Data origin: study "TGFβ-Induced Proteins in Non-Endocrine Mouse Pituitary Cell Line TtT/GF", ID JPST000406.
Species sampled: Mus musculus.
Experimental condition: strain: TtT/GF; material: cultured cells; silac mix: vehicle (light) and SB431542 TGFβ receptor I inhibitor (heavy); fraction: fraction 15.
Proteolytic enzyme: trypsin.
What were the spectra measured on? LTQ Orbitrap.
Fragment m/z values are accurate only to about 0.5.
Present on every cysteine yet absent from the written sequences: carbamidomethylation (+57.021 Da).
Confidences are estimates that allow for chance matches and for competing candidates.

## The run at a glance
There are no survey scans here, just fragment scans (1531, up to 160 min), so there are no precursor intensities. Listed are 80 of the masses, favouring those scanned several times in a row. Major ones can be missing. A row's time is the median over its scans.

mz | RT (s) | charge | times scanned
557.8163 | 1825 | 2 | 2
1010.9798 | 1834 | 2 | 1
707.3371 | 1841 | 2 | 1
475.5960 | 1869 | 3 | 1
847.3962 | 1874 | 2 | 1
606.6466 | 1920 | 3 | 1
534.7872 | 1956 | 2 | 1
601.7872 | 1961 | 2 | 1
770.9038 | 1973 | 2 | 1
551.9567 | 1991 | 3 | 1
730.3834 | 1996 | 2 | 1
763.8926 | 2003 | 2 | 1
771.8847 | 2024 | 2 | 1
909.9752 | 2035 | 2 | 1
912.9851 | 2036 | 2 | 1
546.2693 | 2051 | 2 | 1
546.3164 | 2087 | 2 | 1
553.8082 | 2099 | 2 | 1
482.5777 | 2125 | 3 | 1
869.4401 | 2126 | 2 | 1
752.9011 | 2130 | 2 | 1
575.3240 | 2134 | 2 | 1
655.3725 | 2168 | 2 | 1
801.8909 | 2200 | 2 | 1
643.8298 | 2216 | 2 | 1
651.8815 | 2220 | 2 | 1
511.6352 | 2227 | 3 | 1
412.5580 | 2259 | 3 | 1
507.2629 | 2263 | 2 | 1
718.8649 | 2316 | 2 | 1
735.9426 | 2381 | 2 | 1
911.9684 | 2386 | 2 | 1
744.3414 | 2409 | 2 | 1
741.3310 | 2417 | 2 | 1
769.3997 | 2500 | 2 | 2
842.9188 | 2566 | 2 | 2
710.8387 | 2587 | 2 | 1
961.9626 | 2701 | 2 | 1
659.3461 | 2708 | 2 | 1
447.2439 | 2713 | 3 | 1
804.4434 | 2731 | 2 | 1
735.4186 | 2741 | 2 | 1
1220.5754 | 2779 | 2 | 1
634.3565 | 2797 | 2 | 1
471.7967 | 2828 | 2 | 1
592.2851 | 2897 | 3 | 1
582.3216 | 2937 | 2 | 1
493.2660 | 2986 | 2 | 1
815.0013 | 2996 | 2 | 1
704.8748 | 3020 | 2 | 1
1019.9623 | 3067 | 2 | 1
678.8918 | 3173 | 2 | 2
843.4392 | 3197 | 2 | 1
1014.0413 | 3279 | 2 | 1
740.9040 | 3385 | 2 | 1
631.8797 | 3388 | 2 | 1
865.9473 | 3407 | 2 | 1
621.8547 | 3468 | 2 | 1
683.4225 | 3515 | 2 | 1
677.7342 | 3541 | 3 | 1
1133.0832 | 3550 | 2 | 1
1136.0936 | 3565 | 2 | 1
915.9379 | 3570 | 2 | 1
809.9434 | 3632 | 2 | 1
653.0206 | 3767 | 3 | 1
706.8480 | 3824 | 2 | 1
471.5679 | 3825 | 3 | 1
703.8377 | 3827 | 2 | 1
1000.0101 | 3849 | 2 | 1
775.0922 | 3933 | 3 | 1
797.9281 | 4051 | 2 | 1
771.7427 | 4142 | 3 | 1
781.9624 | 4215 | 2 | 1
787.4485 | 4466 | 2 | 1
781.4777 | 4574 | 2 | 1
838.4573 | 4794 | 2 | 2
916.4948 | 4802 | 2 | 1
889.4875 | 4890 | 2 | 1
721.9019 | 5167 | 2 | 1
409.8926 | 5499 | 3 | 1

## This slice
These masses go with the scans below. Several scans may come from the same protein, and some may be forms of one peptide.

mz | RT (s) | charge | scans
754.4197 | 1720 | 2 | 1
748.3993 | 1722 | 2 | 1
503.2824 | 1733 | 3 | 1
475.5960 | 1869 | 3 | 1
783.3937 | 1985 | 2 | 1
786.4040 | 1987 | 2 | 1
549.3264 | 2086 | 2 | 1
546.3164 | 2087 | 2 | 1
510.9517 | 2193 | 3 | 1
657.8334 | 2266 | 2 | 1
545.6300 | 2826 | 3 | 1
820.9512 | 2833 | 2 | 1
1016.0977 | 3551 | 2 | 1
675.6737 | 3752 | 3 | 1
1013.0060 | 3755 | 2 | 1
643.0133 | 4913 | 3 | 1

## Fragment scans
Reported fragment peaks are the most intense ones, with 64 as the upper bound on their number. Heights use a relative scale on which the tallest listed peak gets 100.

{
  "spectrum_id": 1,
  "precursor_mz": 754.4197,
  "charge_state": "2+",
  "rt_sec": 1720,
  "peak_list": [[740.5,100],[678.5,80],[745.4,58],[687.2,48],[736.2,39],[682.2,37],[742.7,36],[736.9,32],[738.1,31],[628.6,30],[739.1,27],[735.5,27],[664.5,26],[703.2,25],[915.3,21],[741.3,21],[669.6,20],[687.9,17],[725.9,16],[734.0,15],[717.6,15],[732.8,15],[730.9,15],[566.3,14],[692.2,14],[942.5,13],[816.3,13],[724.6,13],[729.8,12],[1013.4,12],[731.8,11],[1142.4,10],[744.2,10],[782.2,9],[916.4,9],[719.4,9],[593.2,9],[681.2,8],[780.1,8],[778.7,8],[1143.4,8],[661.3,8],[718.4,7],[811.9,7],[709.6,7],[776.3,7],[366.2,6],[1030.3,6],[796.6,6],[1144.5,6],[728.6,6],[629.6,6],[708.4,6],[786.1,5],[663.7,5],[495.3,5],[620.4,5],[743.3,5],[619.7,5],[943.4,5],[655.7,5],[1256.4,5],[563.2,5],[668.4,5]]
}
Peptide call: K(+6.02)TQNDVLHAENVK(+6.02)
Posterior probability: 0.99
Also possible: none close
Source protein: Radixin (Rdx, P26043)
Interpreted peaks:
678.5  b(12) 2+ or y(12)-H2O 2+
745.4  p-H2O 2+
687.2  y(12) 2+
703.2  y(6)
915.3  y(8)
566.3  y(5)
692.2  b(6)
942.5  b(8)
816.3  y(7)
1013.4  b(9)
1142.4  b(10)
916.4  y(8) 13C
593.2  b(5)
1143.4  b(10) 13C
366.2  y(3)
1030.3  y(9)
495.3  y(4)
943.4  b(8) 13C
1256.4  b(11)

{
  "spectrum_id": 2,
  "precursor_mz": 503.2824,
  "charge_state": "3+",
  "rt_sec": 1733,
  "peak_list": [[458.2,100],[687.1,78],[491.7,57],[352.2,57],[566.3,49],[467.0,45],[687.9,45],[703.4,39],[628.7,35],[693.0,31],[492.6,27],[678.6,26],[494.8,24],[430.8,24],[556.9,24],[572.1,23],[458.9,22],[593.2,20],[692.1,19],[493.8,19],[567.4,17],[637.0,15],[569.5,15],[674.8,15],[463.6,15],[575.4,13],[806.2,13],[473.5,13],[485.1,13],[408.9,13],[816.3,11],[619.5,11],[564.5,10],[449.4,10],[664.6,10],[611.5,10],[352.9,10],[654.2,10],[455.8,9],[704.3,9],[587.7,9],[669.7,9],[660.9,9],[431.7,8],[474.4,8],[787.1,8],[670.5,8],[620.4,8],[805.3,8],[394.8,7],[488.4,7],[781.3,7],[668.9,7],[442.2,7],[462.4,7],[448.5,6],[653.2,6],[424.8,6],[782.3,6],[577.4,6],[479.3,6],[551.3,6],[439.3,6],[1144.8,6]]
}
Same neutral mass as scan 1, in a different charge state and at about the same time. Shared peaks include scan 1's b(5), y(5), y(6), y(7) and y(12) 2+.
Peptide call: K(+6.02)TQNDVLHAENVK(+6.02)
Posterior probability: 0.99
Also possible: none close
Source protein: Radixin (Rdx, P26043)
Interpreted peaks:
458.2  y(8) 2+
687.1  y(12) 2+
352.2  y(6) 2+
566.3  y(5)
703.4  y(6)
628.7  b(11) 2+
678.6  b(12) 2+ or y(12)-H2O 2+
593.2  b(5)
567.4  y(5) 13C
637.0  y(11) 2+
408.9  y(7) 2+
816.3  y(7)
704.3  y(6) 13C
805.3  b(7)

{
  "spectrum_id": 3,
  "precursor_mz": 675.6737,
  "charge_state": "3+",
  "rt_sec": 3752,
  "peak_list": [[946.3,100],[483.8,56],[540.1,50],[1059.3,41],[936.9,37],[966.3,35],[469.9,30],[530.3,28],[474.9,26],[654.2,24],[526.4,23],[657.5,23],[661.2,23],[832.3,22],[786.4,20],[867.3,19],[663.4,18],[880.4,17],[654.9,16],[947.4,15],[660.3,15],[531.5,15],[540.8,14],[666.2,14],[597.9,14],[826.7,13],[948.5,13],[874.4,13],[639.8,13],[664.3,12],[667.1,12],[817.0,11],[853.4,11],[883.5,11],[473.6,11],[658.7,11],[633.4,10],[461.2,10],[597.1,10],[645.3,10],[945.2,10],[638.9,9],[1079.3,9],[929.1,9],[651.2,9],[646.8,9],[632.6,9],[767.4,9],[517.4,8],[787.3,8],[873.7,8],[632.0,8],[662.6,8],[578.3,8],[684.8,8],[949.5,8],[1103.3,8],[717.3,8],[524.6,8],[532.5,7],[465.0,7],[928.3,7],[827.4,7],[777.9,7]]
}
Peptide call: GAMITHQNIINDCSGFIK(+6.02)
Posterior probability: 0.99
Also possible: none close
Source protein: Long-chain-fatty-acid--CoA ligase 1 (Acsl1, P41216)
Interpreted peaks:
946.3  y(8)
483.8  b(9) 2+
540.1  b(10) 2+
1059.3  y(9)
936.9  b(17) 2+
966.3  b(9)
530.3  y(9) 2+
832.3  y(7)
880.4  b(16) 2+
654.9  b(12) 2+
947.4  y(8) 13C
826.7  y(14) 2+
853.4  b(8)
883.5  y(15) 2+
473.6  y(8) 2+
597.1  b(11) 2+
717.3  y(6)

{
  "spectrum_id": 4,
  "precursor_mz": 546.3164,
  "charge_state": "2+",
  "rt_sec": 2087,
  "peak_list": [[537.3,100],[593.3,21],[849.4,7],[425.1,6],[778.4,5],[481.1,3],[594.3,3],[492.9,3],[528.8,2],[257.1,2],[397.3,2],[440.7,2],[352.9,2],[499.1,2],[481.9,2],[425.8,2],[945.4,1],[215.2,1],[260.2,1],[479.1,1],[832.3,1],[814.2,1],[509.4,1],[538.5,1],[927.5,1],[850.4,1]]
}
Peptide call: ELAGQPVHLK
Posterior probability: 0.99
Also possible: none close
Source protein: Calpain-1 catalytic subunit (Capn1, O35350)
Interpreted peaks:
537.3  p-H2O 2+
593.3  y(5)
849.4  y(8)
425.1  y(8) 2+
778.4  y(7)
481.1  b(5)-H2O
594.3  y(5) 13C
397.3  y(3)
499.1  b(5)
850.4  y(8) 13C

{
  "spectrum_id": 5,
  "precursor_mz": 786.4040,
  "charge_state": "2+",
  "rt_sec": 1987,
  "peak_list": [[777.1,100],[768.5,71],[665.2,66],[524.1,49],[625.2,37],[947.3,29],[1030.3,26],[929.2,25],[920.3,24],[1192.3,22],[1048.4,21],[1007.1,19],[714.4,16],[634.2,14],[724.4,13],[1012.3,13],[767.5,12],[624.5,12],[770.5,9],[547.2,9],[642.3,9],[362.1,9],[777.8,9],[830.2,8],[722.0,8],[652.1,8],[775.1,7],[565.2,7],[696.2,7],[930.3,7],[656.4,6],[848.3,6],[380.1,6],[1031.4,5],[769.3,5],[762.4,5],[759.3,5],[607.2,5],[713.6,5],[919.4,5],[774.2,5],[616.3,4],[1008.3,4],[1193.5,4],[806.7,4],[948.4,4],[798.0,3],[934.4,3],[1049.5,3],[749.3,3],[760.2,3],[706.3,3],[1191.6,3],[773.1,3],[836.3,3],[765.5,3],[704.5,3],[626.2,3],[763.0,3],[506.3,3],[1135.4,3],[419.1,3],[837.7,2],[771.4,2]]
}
Peptide call: ELHGQSPVVTPCNK(+6.02)
Posterior probability: 0.99
Also possible: none close
Source protein: Cleavage and polyadenylation specificity factor subunit 6 (Cpsf6, Q6NVF9)
Interpreted peaks:
777.1  p-H2O 2+
665.2  y(12) 2+
524.1  y(4)
625.2  y(5)
947.3  b(9)
1030.3  b(10)-H2O
920.3  y(8)
1192.3  y(11)
1048.4  b(10)
634.2  b(6)-H2O
724.4  y(6)
547.2  b(5)-H2O
362.1  b(3)-H2O
830.2  b(8)-H2O
722.0  y(13) 2+
652.1  b(6)
565.2  b(5)
848.3  b(8)
380.1  b(3)
607.2  y(5)-H2O
919.4  a(9)
1193.5  y(11) 13C
948.4  b(9) 13C
1049.5  b(10) 13C
749.3  b(7)
626.2  y(5) 13C
1135.4  y(10)
419.1  b(4)-H2O

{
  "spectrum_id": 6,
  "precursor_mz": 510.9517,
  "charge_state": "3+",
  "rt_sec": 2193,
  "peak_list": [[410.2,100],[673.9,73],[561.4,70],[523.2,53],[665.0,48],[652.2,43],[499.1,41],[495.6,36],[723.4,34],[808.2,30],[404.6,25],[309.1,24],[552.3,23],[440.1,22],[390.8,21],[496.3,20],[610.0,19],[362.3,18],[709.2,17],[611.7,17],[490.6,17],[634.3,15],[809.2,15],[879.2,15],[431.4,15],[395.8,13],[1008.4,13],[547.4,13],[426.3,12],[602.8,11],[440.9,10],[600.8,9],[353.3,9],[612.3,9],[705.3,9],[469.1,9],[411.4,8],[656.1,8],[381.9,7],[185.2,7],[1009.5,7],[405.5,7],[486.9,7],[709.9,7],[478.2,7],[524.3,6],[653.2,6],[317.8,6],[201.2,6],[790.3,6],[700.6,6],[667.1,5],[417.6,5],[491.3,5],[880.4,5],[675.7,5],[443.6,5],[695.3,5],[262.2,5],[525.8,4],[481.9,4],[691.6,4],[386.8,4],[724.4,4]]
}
Peptide call: LAQGHTTVAELTQR(+6.02)
Posterior probability: 0.99
Also possible: none close
Source protein: Plectin (Plec, Q9QXS1)
Interpreted peaks:
410.2  y(3)
673.9  y(12) 2+
561.4  b(11) 2+
523.2  y(4)
652.2  y(5)
495.6  b(10)-H2O 2+
723.4  y(6)
808.2  b(8)
404.6  b(8) 2+
309.1  y(2)
552.3  b(11)-H2O 2+
440.1  b(9) 2+
610.0  y(11) 2+
362.3  y(6) 2+
709.2  b(7) or y(13) 2+
611.7  b(12) 2+
634.3  y(5)-H2O
809.2  b(8) 13C
879.2  b(9)
431.4  b(9)-H2O 2+
395.8  b(8)-H2O 2+
1008.4  b(10)
602.8  b(12)-H2O 2+
600.8  y(11)-H2O 2+
705.3  y(6)-H2O
411.4  y(3) 13C
1009.5  b(10) 13C
524.3  y(4) 13C
653.2  y(5) 13C
790.3  b(8)-H2O
675.7  b(13) 2+
262.2  y(4) 2+
724.4  y(6) 13C

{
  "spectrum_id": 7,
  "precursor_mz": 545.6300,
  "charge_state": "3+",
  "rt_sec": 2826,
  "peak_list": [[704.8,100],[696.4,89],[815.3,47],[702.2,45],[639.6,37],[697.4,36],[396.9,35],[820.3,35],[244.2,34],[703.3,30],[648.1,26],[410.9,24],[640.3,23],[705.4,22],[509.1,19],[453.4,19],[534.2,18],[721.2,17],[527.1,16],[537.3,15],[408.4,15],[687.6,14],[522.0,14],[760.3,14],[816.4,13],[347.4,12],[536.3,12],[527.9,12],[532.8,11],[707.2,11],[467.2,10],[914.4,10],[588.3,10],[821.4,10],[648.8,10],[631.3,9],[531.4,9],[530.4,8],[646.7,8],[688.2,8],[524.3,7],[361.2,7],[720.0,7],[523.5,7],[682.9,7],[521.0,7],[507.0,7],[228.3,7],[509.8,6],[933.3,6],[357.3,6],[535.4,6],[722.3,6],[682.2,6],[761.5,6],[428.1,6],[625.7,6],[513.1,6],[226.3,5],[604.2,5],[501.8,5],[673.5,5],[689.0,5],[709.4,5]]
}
Peptide call: IQDHQVVINCAIPK
Posterior probability: 0.99
Also possible: none close
Source protein: Protein enabled homolog (Enah, Q03173)
Interpreted peaks:
696.4  b(12) 2+
815.3  y(7)
702.2  y(6)
639.6  b(11) 2+ or y(11) 2+
820.3  b(7)
244.2  y(2)
410.9  b(7) 2+
721.2  b(6)
408.4  y(7) 2+
816.4  y(7) 13C
467.2  b(8) 2+
914.4  y(8)
588.3  y(5)
821.4  b(7) 13C
524.3  b(9) 2+
361.2  b(6) 2+
933.3  b(8)
722.3  b(6) 13C
428.1  y(4)

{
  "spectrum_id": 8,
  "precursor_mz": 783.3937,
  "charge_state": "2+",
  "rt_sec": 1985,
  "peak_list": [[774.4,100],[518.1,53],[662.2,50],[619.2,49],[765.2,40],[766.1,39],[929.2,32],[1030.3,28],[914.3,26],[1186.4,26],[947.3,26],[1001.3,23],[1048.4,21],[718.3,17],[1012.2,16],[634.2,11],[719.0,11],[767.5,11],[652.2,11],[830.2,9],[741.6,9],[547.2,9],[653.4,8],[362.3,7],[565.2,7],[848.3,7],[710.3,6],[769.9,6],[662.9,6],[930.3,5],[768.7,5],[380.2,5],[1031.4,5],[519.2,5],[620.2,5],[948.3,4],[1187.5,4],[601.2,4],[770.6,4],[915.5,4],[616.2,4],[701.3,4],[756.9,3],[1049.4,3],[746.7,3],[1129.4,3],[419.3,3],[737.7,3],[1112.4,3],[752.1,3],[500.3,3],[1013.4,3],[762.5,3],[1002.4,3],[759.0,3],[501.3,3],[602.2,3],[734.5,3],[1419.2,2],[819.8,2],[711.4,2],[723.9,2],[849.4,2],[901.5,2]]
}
Against scan 5, the neutral mass is about 6.02 Da lighter. Recurring here: scan 5's b(3), b(6), b(8), b(9) and b(10). Shifted by that mass: that scan's y(4) to 518.1, y(5) to 619.2, y(6) to 718.3, y(8) to 914.3, y(10) to 1129.4.
Peptide call: ELHGQSPVVTPCNK
Posterior probability: 0.99
Also possible: none close
Source protein: Cleavage and polyadenylation specificity factor subunit 6 (Cpsf6, Q6NVF9)
Interpreted peaks:
774.4  p-H2O 2+
518.1  y(4)
662.2  y(12) 2+
619.2  y(5)
1030.3  b(10)-H2O
914.3  y(8)
1186.4  y(11)
947.3  b(9)
1001.3  y(9)
1048.4  b(10)
718.3  y(6)
634.2  b(6)-H2O
719.0  y(13) 2+
652.2  b(6)
830.2  b(8)-H2O
547.2  b(5)-H2O
848.3  b(8)
380.2  b(3)
519.2  y(4) 13C
620.2  y(5) 13C
948.3  b(9) 13C
1187.5  y(11) 13C
601.2  y(5)-H2O
915.5  y(8) 13C
1049.4  b(10) 13C
1129.4  y(10)
1112.4  y(10)-NH3
1002.4  y(9) 13C
849.4  b(8) 13C

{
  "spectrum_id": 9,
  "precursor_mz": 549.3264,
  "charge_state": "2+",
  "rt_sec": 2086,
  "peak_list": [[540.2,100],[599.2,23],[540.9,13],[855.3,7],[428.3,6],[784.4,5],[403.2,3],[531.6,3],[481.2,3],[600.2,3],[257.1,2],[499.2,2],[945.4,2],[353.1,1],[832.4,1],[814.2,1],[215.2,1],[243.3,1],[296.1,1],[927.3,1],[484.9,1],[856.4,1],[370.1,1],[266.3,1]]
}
Against scan 4, this peptide measures about 6.02 Da heavier. Shared peaks include scan 4's b(5). Moved by the same mass, divided by the ion's charge: scan 4's y(3) to 403.2, y(5) to 599.2, y(7) to 784.4, y(8) to 855.3, y(8) 2+ to 428.3.
Peptide call: ELAGQPVHLK(+6.02)
Posterior probability: 0.99
Also possible: none close
Source protein: Calpain-1 catalytic subunit (Capn1, O35350)
Interpreted peaks:
540.2  p-H2O 2+
599.2  y(5)
855.3  y(8)
428.3  y(8) 2+
784.4  y(7)
403.2  y(3)
481.2  b(5)-H2O
600.2  y(5) 13C
499.2  b(5)
832.4  b(8)
856.4  y(8) 13C

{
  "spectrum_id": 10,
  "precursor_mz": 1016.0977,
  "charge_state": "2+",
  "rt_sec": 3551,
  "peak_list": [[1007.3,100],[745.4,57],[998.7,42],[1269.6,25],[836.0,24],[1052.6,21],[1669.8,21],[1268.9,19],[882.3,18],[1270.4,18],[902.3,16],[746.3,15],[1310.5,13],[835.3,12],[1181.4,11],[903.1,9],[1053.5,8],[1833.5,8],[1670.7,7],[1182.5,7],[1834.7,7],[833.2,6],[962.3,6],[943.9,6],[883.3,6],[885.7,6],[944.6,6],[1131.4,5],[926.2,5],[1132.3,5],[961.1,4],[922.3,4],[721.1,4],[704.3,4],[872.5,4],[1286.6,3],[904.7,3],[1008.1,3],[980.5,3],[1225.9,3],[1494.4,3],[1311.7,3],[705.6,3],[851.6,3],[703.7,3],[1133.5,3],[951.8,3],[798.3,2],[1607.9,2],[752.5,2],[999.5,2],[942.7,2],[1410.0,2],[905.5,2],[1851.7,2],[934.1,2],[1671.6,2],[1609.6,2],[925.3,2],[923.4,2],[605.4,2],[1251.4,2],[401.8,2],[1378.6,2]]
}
Peptide call: QVK(+6.02)PYVEEGLHPQIIIR(+6.02)
Posterior probability: 0.99
Also possible: none close
Source protein: T-complex protein 1 subunit eta (Cct7, P80313)
Interpreted peaks:
1007.3  p-H2O 2+
745.4  y(6)
1269.6  b(11)-NH3
836.0  y(14) 2+
1052.6  y(9)
1669.8  y(14)
882.3  y(7)
1270.4  b(11)-NH3 13C
902.3  y(15) 2+
746.3  y(6) 13C
1310.5  y(11)
1181.4  y(10)
1053.5  y(9) 13C
1670.7  y(14) 13C
1182.5  y(10) 13C
833.2  b(7)-NH3
962.3  b(8)-NH3
883.3  y(7) 13C
1131.4  b(10)-H2O
704.3  b(6)-NH3
1286.6  b(11)
951.8  y(16) 2+

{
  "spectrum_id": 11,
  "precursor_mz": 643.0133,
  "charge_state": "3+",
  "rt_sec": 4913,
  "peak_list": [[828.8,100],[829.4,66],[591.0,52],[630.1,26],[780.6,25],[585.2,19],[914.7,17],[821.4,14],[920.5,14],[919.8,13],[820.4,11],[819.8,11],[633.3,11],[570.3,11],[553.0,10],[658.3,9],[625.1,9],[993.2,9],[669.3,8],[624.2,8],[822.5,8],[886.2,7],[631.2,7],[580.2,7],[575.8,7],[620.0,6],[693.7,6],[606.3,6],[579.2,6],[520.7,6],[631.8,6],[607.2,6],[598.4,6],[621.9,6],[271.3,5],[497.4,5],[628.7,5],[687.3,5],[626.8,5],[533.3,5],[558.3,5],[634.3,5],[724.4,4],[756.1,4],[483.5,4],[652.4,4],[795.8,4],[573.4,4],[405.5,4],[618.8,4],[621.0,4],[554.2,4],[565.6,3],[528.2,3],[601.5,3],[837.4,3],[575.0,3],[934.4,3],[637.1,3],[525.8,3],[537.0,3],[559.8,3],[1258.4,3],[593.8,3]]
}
Peptide call: VGNPWDPNILYGPLHTK(+6.02)
Posterior probability: 0.99
Also possible: none close
Source protein: Alpha-aminoadipic semialdehyde dehydrogenase (Aldh7a1, Q9DBF1)
Interpreted peaks:
828.8  y(14) 2+
591.0  y(15) 3+
630.1  y(11) 2+
780.6  y(13) 2+
914.7  y(16) 2+
821.4  y(7)
819.8  y(14)-H2O 2+
553.0  y(14) 3+
658.3  y(6)
993.2  b(9)
669.3  b(6)
822.5  y(7) 13C
687.3  y(12) 2+
837.4  b(15) 2+
934.4  y(8)

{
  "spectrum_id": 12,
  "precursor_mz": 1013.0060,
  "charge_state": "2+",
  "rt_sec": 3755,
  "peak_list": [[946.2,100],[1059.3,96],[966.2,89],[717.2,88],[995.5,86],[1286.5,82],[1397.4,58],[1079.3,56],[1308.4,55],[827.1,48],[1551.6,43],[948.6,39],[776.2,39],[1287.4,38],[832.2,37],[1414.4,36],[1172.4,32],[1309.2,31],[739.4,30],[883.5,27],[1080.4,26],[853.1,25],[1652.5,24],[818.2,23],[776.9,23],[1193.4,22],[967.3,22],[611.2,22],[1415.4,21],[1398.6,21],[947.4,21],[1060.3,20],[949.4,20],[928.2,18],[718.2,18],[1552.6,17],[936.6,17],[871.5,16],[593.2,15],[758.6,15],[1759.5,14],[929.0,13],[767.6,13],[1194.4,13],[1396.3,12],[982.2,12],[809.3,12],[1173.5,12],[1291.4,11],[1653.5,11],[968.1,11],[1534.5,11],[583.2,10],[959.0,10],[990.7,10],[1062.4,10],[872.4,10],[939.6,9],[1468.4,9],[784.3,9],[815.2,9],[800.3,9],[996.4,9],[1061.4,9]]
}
The same neutral mass as scan 3, in a different charge state and at about the same time. The peaks in common include scan 3's b(8), b(9), y(6), y(7), y(8), y(9), y(14) 2+ and y(15) 2+.
Peptide call: GAMITHQNIINDCSGFIK(+6.02)
Posterior probability: 0.99
Also possible: none close
Source protein: Long-chain-fatty-acid--CoA ligase 1 (Acsl1, P41216)
Interpreted peaks:
946.2  y(8)
1059.3  y(9)
966.2  b(9)
717.2  y(6)
1286.5  y(11)
1079.3  b(10)
1308.4  b(12)
827.1  y(14) 2+
1551.6  y(13)
776.2  y(13) 2+
1287.4  y(11) 13C
832.2  y(7)
1414.4  y(12)
1172.4  y(10)
1309.2  b(12) 13C
883.5  y(15) 2+
1080.4  b(10) 13C
853.1  b(8)
1652.5  y(14)
1193.4  b(11)
967.3  b(9) 13C
611.2  b(6)
1415.4  y(12) 13C
947.4  y(8) 13C
1060.3  y(9) 13C
928.2  y(8)-H2O
718.2  y(6) 13C
1552.6  y(13) 13C
1759.5  b(16)
929.0  y(8)-H2O 13C
1194.4  b(11) 13C
1173.5  y(10) 13C
1291.4  b(12)-NH3
1653.5  y(14) 13C
1062.4  b(10)-NH3
1468.4  b(13)
815.2  y(7)-NH3

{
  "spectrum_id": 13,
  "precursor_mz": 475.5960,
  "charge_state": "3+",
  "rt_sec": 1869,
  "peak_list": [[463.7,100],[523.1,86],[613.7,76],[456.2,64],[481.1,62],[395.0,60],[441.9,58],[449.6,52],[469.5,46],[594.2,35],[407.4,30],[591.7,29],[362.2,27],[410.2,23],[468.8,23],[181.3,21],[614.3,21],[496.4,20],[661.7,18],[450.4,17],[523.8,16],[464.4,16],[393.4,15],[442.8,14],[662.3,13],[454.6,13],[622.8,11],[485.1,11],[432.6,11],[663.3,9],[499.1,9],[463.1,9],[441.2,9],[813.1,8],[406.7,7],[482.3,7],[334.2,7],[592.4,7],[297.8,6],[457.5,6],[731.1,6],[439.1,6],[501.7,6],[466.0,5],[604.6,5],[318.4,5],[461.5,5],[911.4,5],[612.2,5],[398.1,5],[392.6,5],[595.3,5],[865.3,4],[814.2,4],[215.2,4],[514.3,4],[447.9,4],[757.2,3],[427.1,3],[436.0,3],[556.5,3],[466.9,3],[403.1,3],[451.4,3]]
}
Peptide call: EIHK(+6.02)PGYLANDR(+6.02)
Posterior probability: 0.99
Also possible: none close
Source protein: Radixin (Rdx, P26043)
Interpreted peaks:
463.7  b(8)-H2O 2+
523.1  y(9) 2+
456.2  y(8) 2+
481.1  y(4)
395.0  y(10) 3+
469.5  p-H2O 3+
594.2  y(5)
407.4  b(7)-H2O 2+ or y(7) 2+
591.7  y(10) 2+
362.2  b(3)-H2O
410.2  y(3)
181.3  y(1)
496.4  b(4)-H2O
622.8  b(11) 2+
432.6  y(11) 3+
482.3  y(4) 13C
911.4  y(8)
595.3  y(5) 13C
215.2  a(2)
514.3  b(4)
757.2  y(6)

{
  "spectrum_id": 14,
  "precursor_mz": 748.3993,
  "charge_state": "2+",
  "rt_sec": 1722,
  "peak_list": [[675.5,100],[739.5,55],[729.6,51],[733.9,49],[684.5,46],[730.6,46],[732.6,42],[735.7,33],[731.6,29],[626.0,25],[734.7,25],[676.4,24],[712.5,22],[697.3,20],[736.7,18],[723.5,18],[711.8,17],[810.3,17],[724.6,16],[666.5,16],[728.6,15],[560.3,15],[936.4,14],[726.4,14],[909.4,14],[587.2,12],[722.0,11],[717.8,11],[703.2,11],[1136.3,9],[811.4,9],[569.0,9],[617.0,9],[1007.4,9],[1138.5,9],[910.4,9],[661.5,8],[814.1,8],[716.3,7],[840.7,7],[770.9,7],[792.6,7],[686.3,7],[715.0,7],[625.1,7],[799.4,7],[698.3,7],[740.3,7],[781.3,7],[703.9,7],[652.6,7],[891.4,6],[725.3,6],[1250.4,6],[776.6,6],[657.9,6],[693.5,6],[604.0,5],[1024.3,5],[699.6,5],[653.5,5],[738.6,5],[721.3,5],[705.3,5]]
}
Peptide call: KTQNDVLHAENVK
Posterior probability: 0.99
Also possible: none close
Source protein: Radixin (Rdx, P26043)
Interpreted peaks:
675.5  b(12) 2+ or y(12)-H2O 2+
739.5  p-H2O 2+
684.5  y(12) 2+
697.3  y(6)
810.3  y(7)
560.3  y(5)
936.4  b(8)
909.4  y(8)
587.2  b(5)
811.4  y(7) 13C
1007.4  b(9)
1138.5  y(10)
910.4  y(8) 13C
686.3  b(6)
799.4  b(7)
698.3  y(6) 13C
781.3  b(7)-H2O
891.4  y(8)-H2O

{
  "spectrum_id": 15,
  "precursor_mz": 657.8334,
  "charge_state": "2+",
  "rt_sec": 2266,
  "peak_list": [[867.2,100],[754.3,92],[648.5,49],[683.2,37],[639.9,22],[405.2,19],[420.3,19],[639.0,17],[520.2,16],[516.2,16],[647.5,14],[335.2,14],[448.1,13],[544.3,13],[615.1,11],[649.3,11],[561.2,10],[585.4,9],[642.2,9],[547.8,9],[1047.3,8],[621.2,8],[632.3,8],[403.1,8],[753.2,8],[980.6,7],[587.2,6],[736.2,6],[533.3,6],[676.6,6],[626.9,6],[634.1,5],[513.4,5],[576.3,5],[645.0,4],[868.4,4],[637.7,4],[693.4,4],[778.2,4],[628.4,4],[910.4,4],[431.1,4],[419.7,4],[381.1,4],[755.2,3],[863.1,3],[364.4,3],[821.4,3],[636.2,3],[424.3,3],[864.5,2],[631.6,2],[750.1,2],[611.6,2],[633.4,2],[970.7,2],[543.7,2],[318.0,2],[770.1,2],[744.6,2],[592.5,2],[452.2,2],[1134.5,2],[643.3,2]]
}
Peptide call: YGNIIAYDHSR(+6.02)
Posterior probability: 0.99
Also possible: none close
Source protein: Receptor-type tyrosine-protein phosphatase kappa (Ptprk, P35822) (or a close relative)
Interpreted peaks:
867.2  y(7)
754.3  y(6)
648.5  p-H2O 2+
683.2  y(5)
405.2  y(3)
420.3  a(4)
520.2  y(4)
335.2  b(3)
448.1  b(4)
544.3  b(5)-NH3
615.1  b(6)-NH3
561.2  b(5)
547.8  y(9) 2+
1047.3  b(9)
632.3  b(6)
736.2  y(6)-H2O
868.4  y(7) 13C
910.4  b(8)
431.1  b(4)-NH3
755.2  y(6) 13C
633.4  b(6) 13C
318.0  b(3)-NH3

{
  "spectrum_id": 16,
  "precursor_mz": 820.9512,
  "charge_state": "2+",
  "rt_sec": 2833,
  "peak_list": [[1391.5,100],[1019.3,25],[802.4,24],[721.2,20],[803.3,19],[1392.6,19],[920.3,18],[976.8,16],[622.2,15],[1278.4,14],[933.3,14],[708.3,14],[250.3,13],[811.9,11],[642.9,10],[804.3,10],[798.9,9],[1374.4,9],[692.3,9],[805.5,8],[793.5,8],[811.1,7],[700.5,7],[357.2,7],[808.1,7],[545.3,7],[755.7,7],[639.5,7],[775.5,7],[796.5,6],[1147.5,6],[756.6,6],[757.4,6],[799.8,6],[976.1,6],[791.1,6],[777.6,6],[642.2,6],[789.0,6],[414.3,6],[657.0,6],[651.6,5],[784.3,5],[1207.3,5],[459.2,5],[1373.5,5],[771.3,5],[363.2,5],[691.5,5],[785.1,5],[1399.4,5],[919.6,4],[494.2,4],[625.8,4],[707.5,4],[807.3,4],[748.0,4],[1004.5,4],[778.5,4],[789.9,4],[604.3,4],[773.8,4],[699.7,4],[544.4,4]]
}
Against scan 7, the neutral mass is about 6.02 Da heavier. Shared peaks include that scan's b(6) and b(8). Shifted by that mass: scan 7's y(2) to 250.3, y(6) to 708.3, y(8) to 920.3.
Peptide call: IQDHQVVINCAIPK(+6.02)
Posterior probability: 0.99
Also possible: none close
Source protein: Protein enabled homolog (Enah, Q03173)
Interpreted peaks:
1391.5  b(12)
1019.3  y(9)
802.4  b(7)-H2O
721.2  b(6)
1392.6  b(12) 13C
920.3  y(8)
622.2  b(5)
1278.4  b(11)
933.3  b(8)
708.3  y(6)
250.3  y(2)
811.9  p-H2O 2+
642.9  y(11) 2+
1374.4  b(12)-NH3
1147.5  y(10)
1207.3  b(10)
1373.5  b(12)-H2O
363.2  y(3)
494.2  b(4)

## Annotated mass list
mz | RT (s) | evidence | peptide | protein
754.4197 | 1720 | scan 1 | K(+6.02)TQNDVLHAENVK(+6.02) | Rdx
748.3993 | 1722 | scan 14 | KTQNDVLHAENVK | Rdx
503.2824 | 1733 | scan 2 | K(+6.02)TQNDVLHAENVK(+6.02) | Rdx
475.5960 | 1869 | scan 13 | EIHK(+6.02)PGYLANDR(+6.02) | Rdx
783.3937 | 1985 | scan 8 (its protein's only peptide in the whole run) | ELHGQSPVVTPCNK | Cpsf6 (rests on one peptide)
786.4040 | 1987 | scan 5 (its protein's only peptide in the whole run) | ELHGQSPVVTPCNK(+6.02) | Cpsf6 (rests on one peptide)
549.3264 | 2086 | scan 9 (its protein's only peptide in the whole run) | ELAGQPVHLK(+6.02) | Capn1 (rests on one peptide)
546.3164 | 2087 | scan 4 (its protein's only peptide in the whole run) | ELAGQPVHLK | Capn1 (rests on one peptide)
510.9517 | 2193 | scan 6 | LAQGHTTVAELTQR(+6.02) | Plec
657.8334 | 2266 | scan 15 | YGNIIAYDHSR(+6.02) | Ptprk (or a close relative)
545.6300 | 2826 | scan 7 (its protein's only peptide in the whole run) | IQDHQVVINCAIPK | Enah (rests on one peptide)
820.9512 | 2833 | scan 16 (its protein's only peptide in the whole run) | IQDHQVVINCAIPK(+6.02) | Enah (rests on one peptide)
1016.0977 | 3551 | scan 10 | QVK(+6.02)PYVEEGLHPQIIIR(+6.02) | Cct7
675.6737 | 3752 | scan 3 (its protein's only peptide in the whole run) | GAMITHQNIINDCSGFIK(+6.02) | Acsl1 (rests on one peptide)
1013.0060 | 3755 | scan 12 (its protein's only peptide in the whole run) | GAMITHQNIINDCSGFIK(+6.02) | Acsl1 (rests on one peptide)
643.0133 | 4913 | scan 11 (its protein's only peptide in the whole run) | VGNPWDPNILYGPLHTK(+6.02) | Aldh7a1 (rests on one peptide)

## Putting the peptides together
- Scans 1, 2, 13 and 14: 2 peptides of Radixin (Rdx, P26043). These scans cover residues 140-151 and 544-556 of its 583 residues.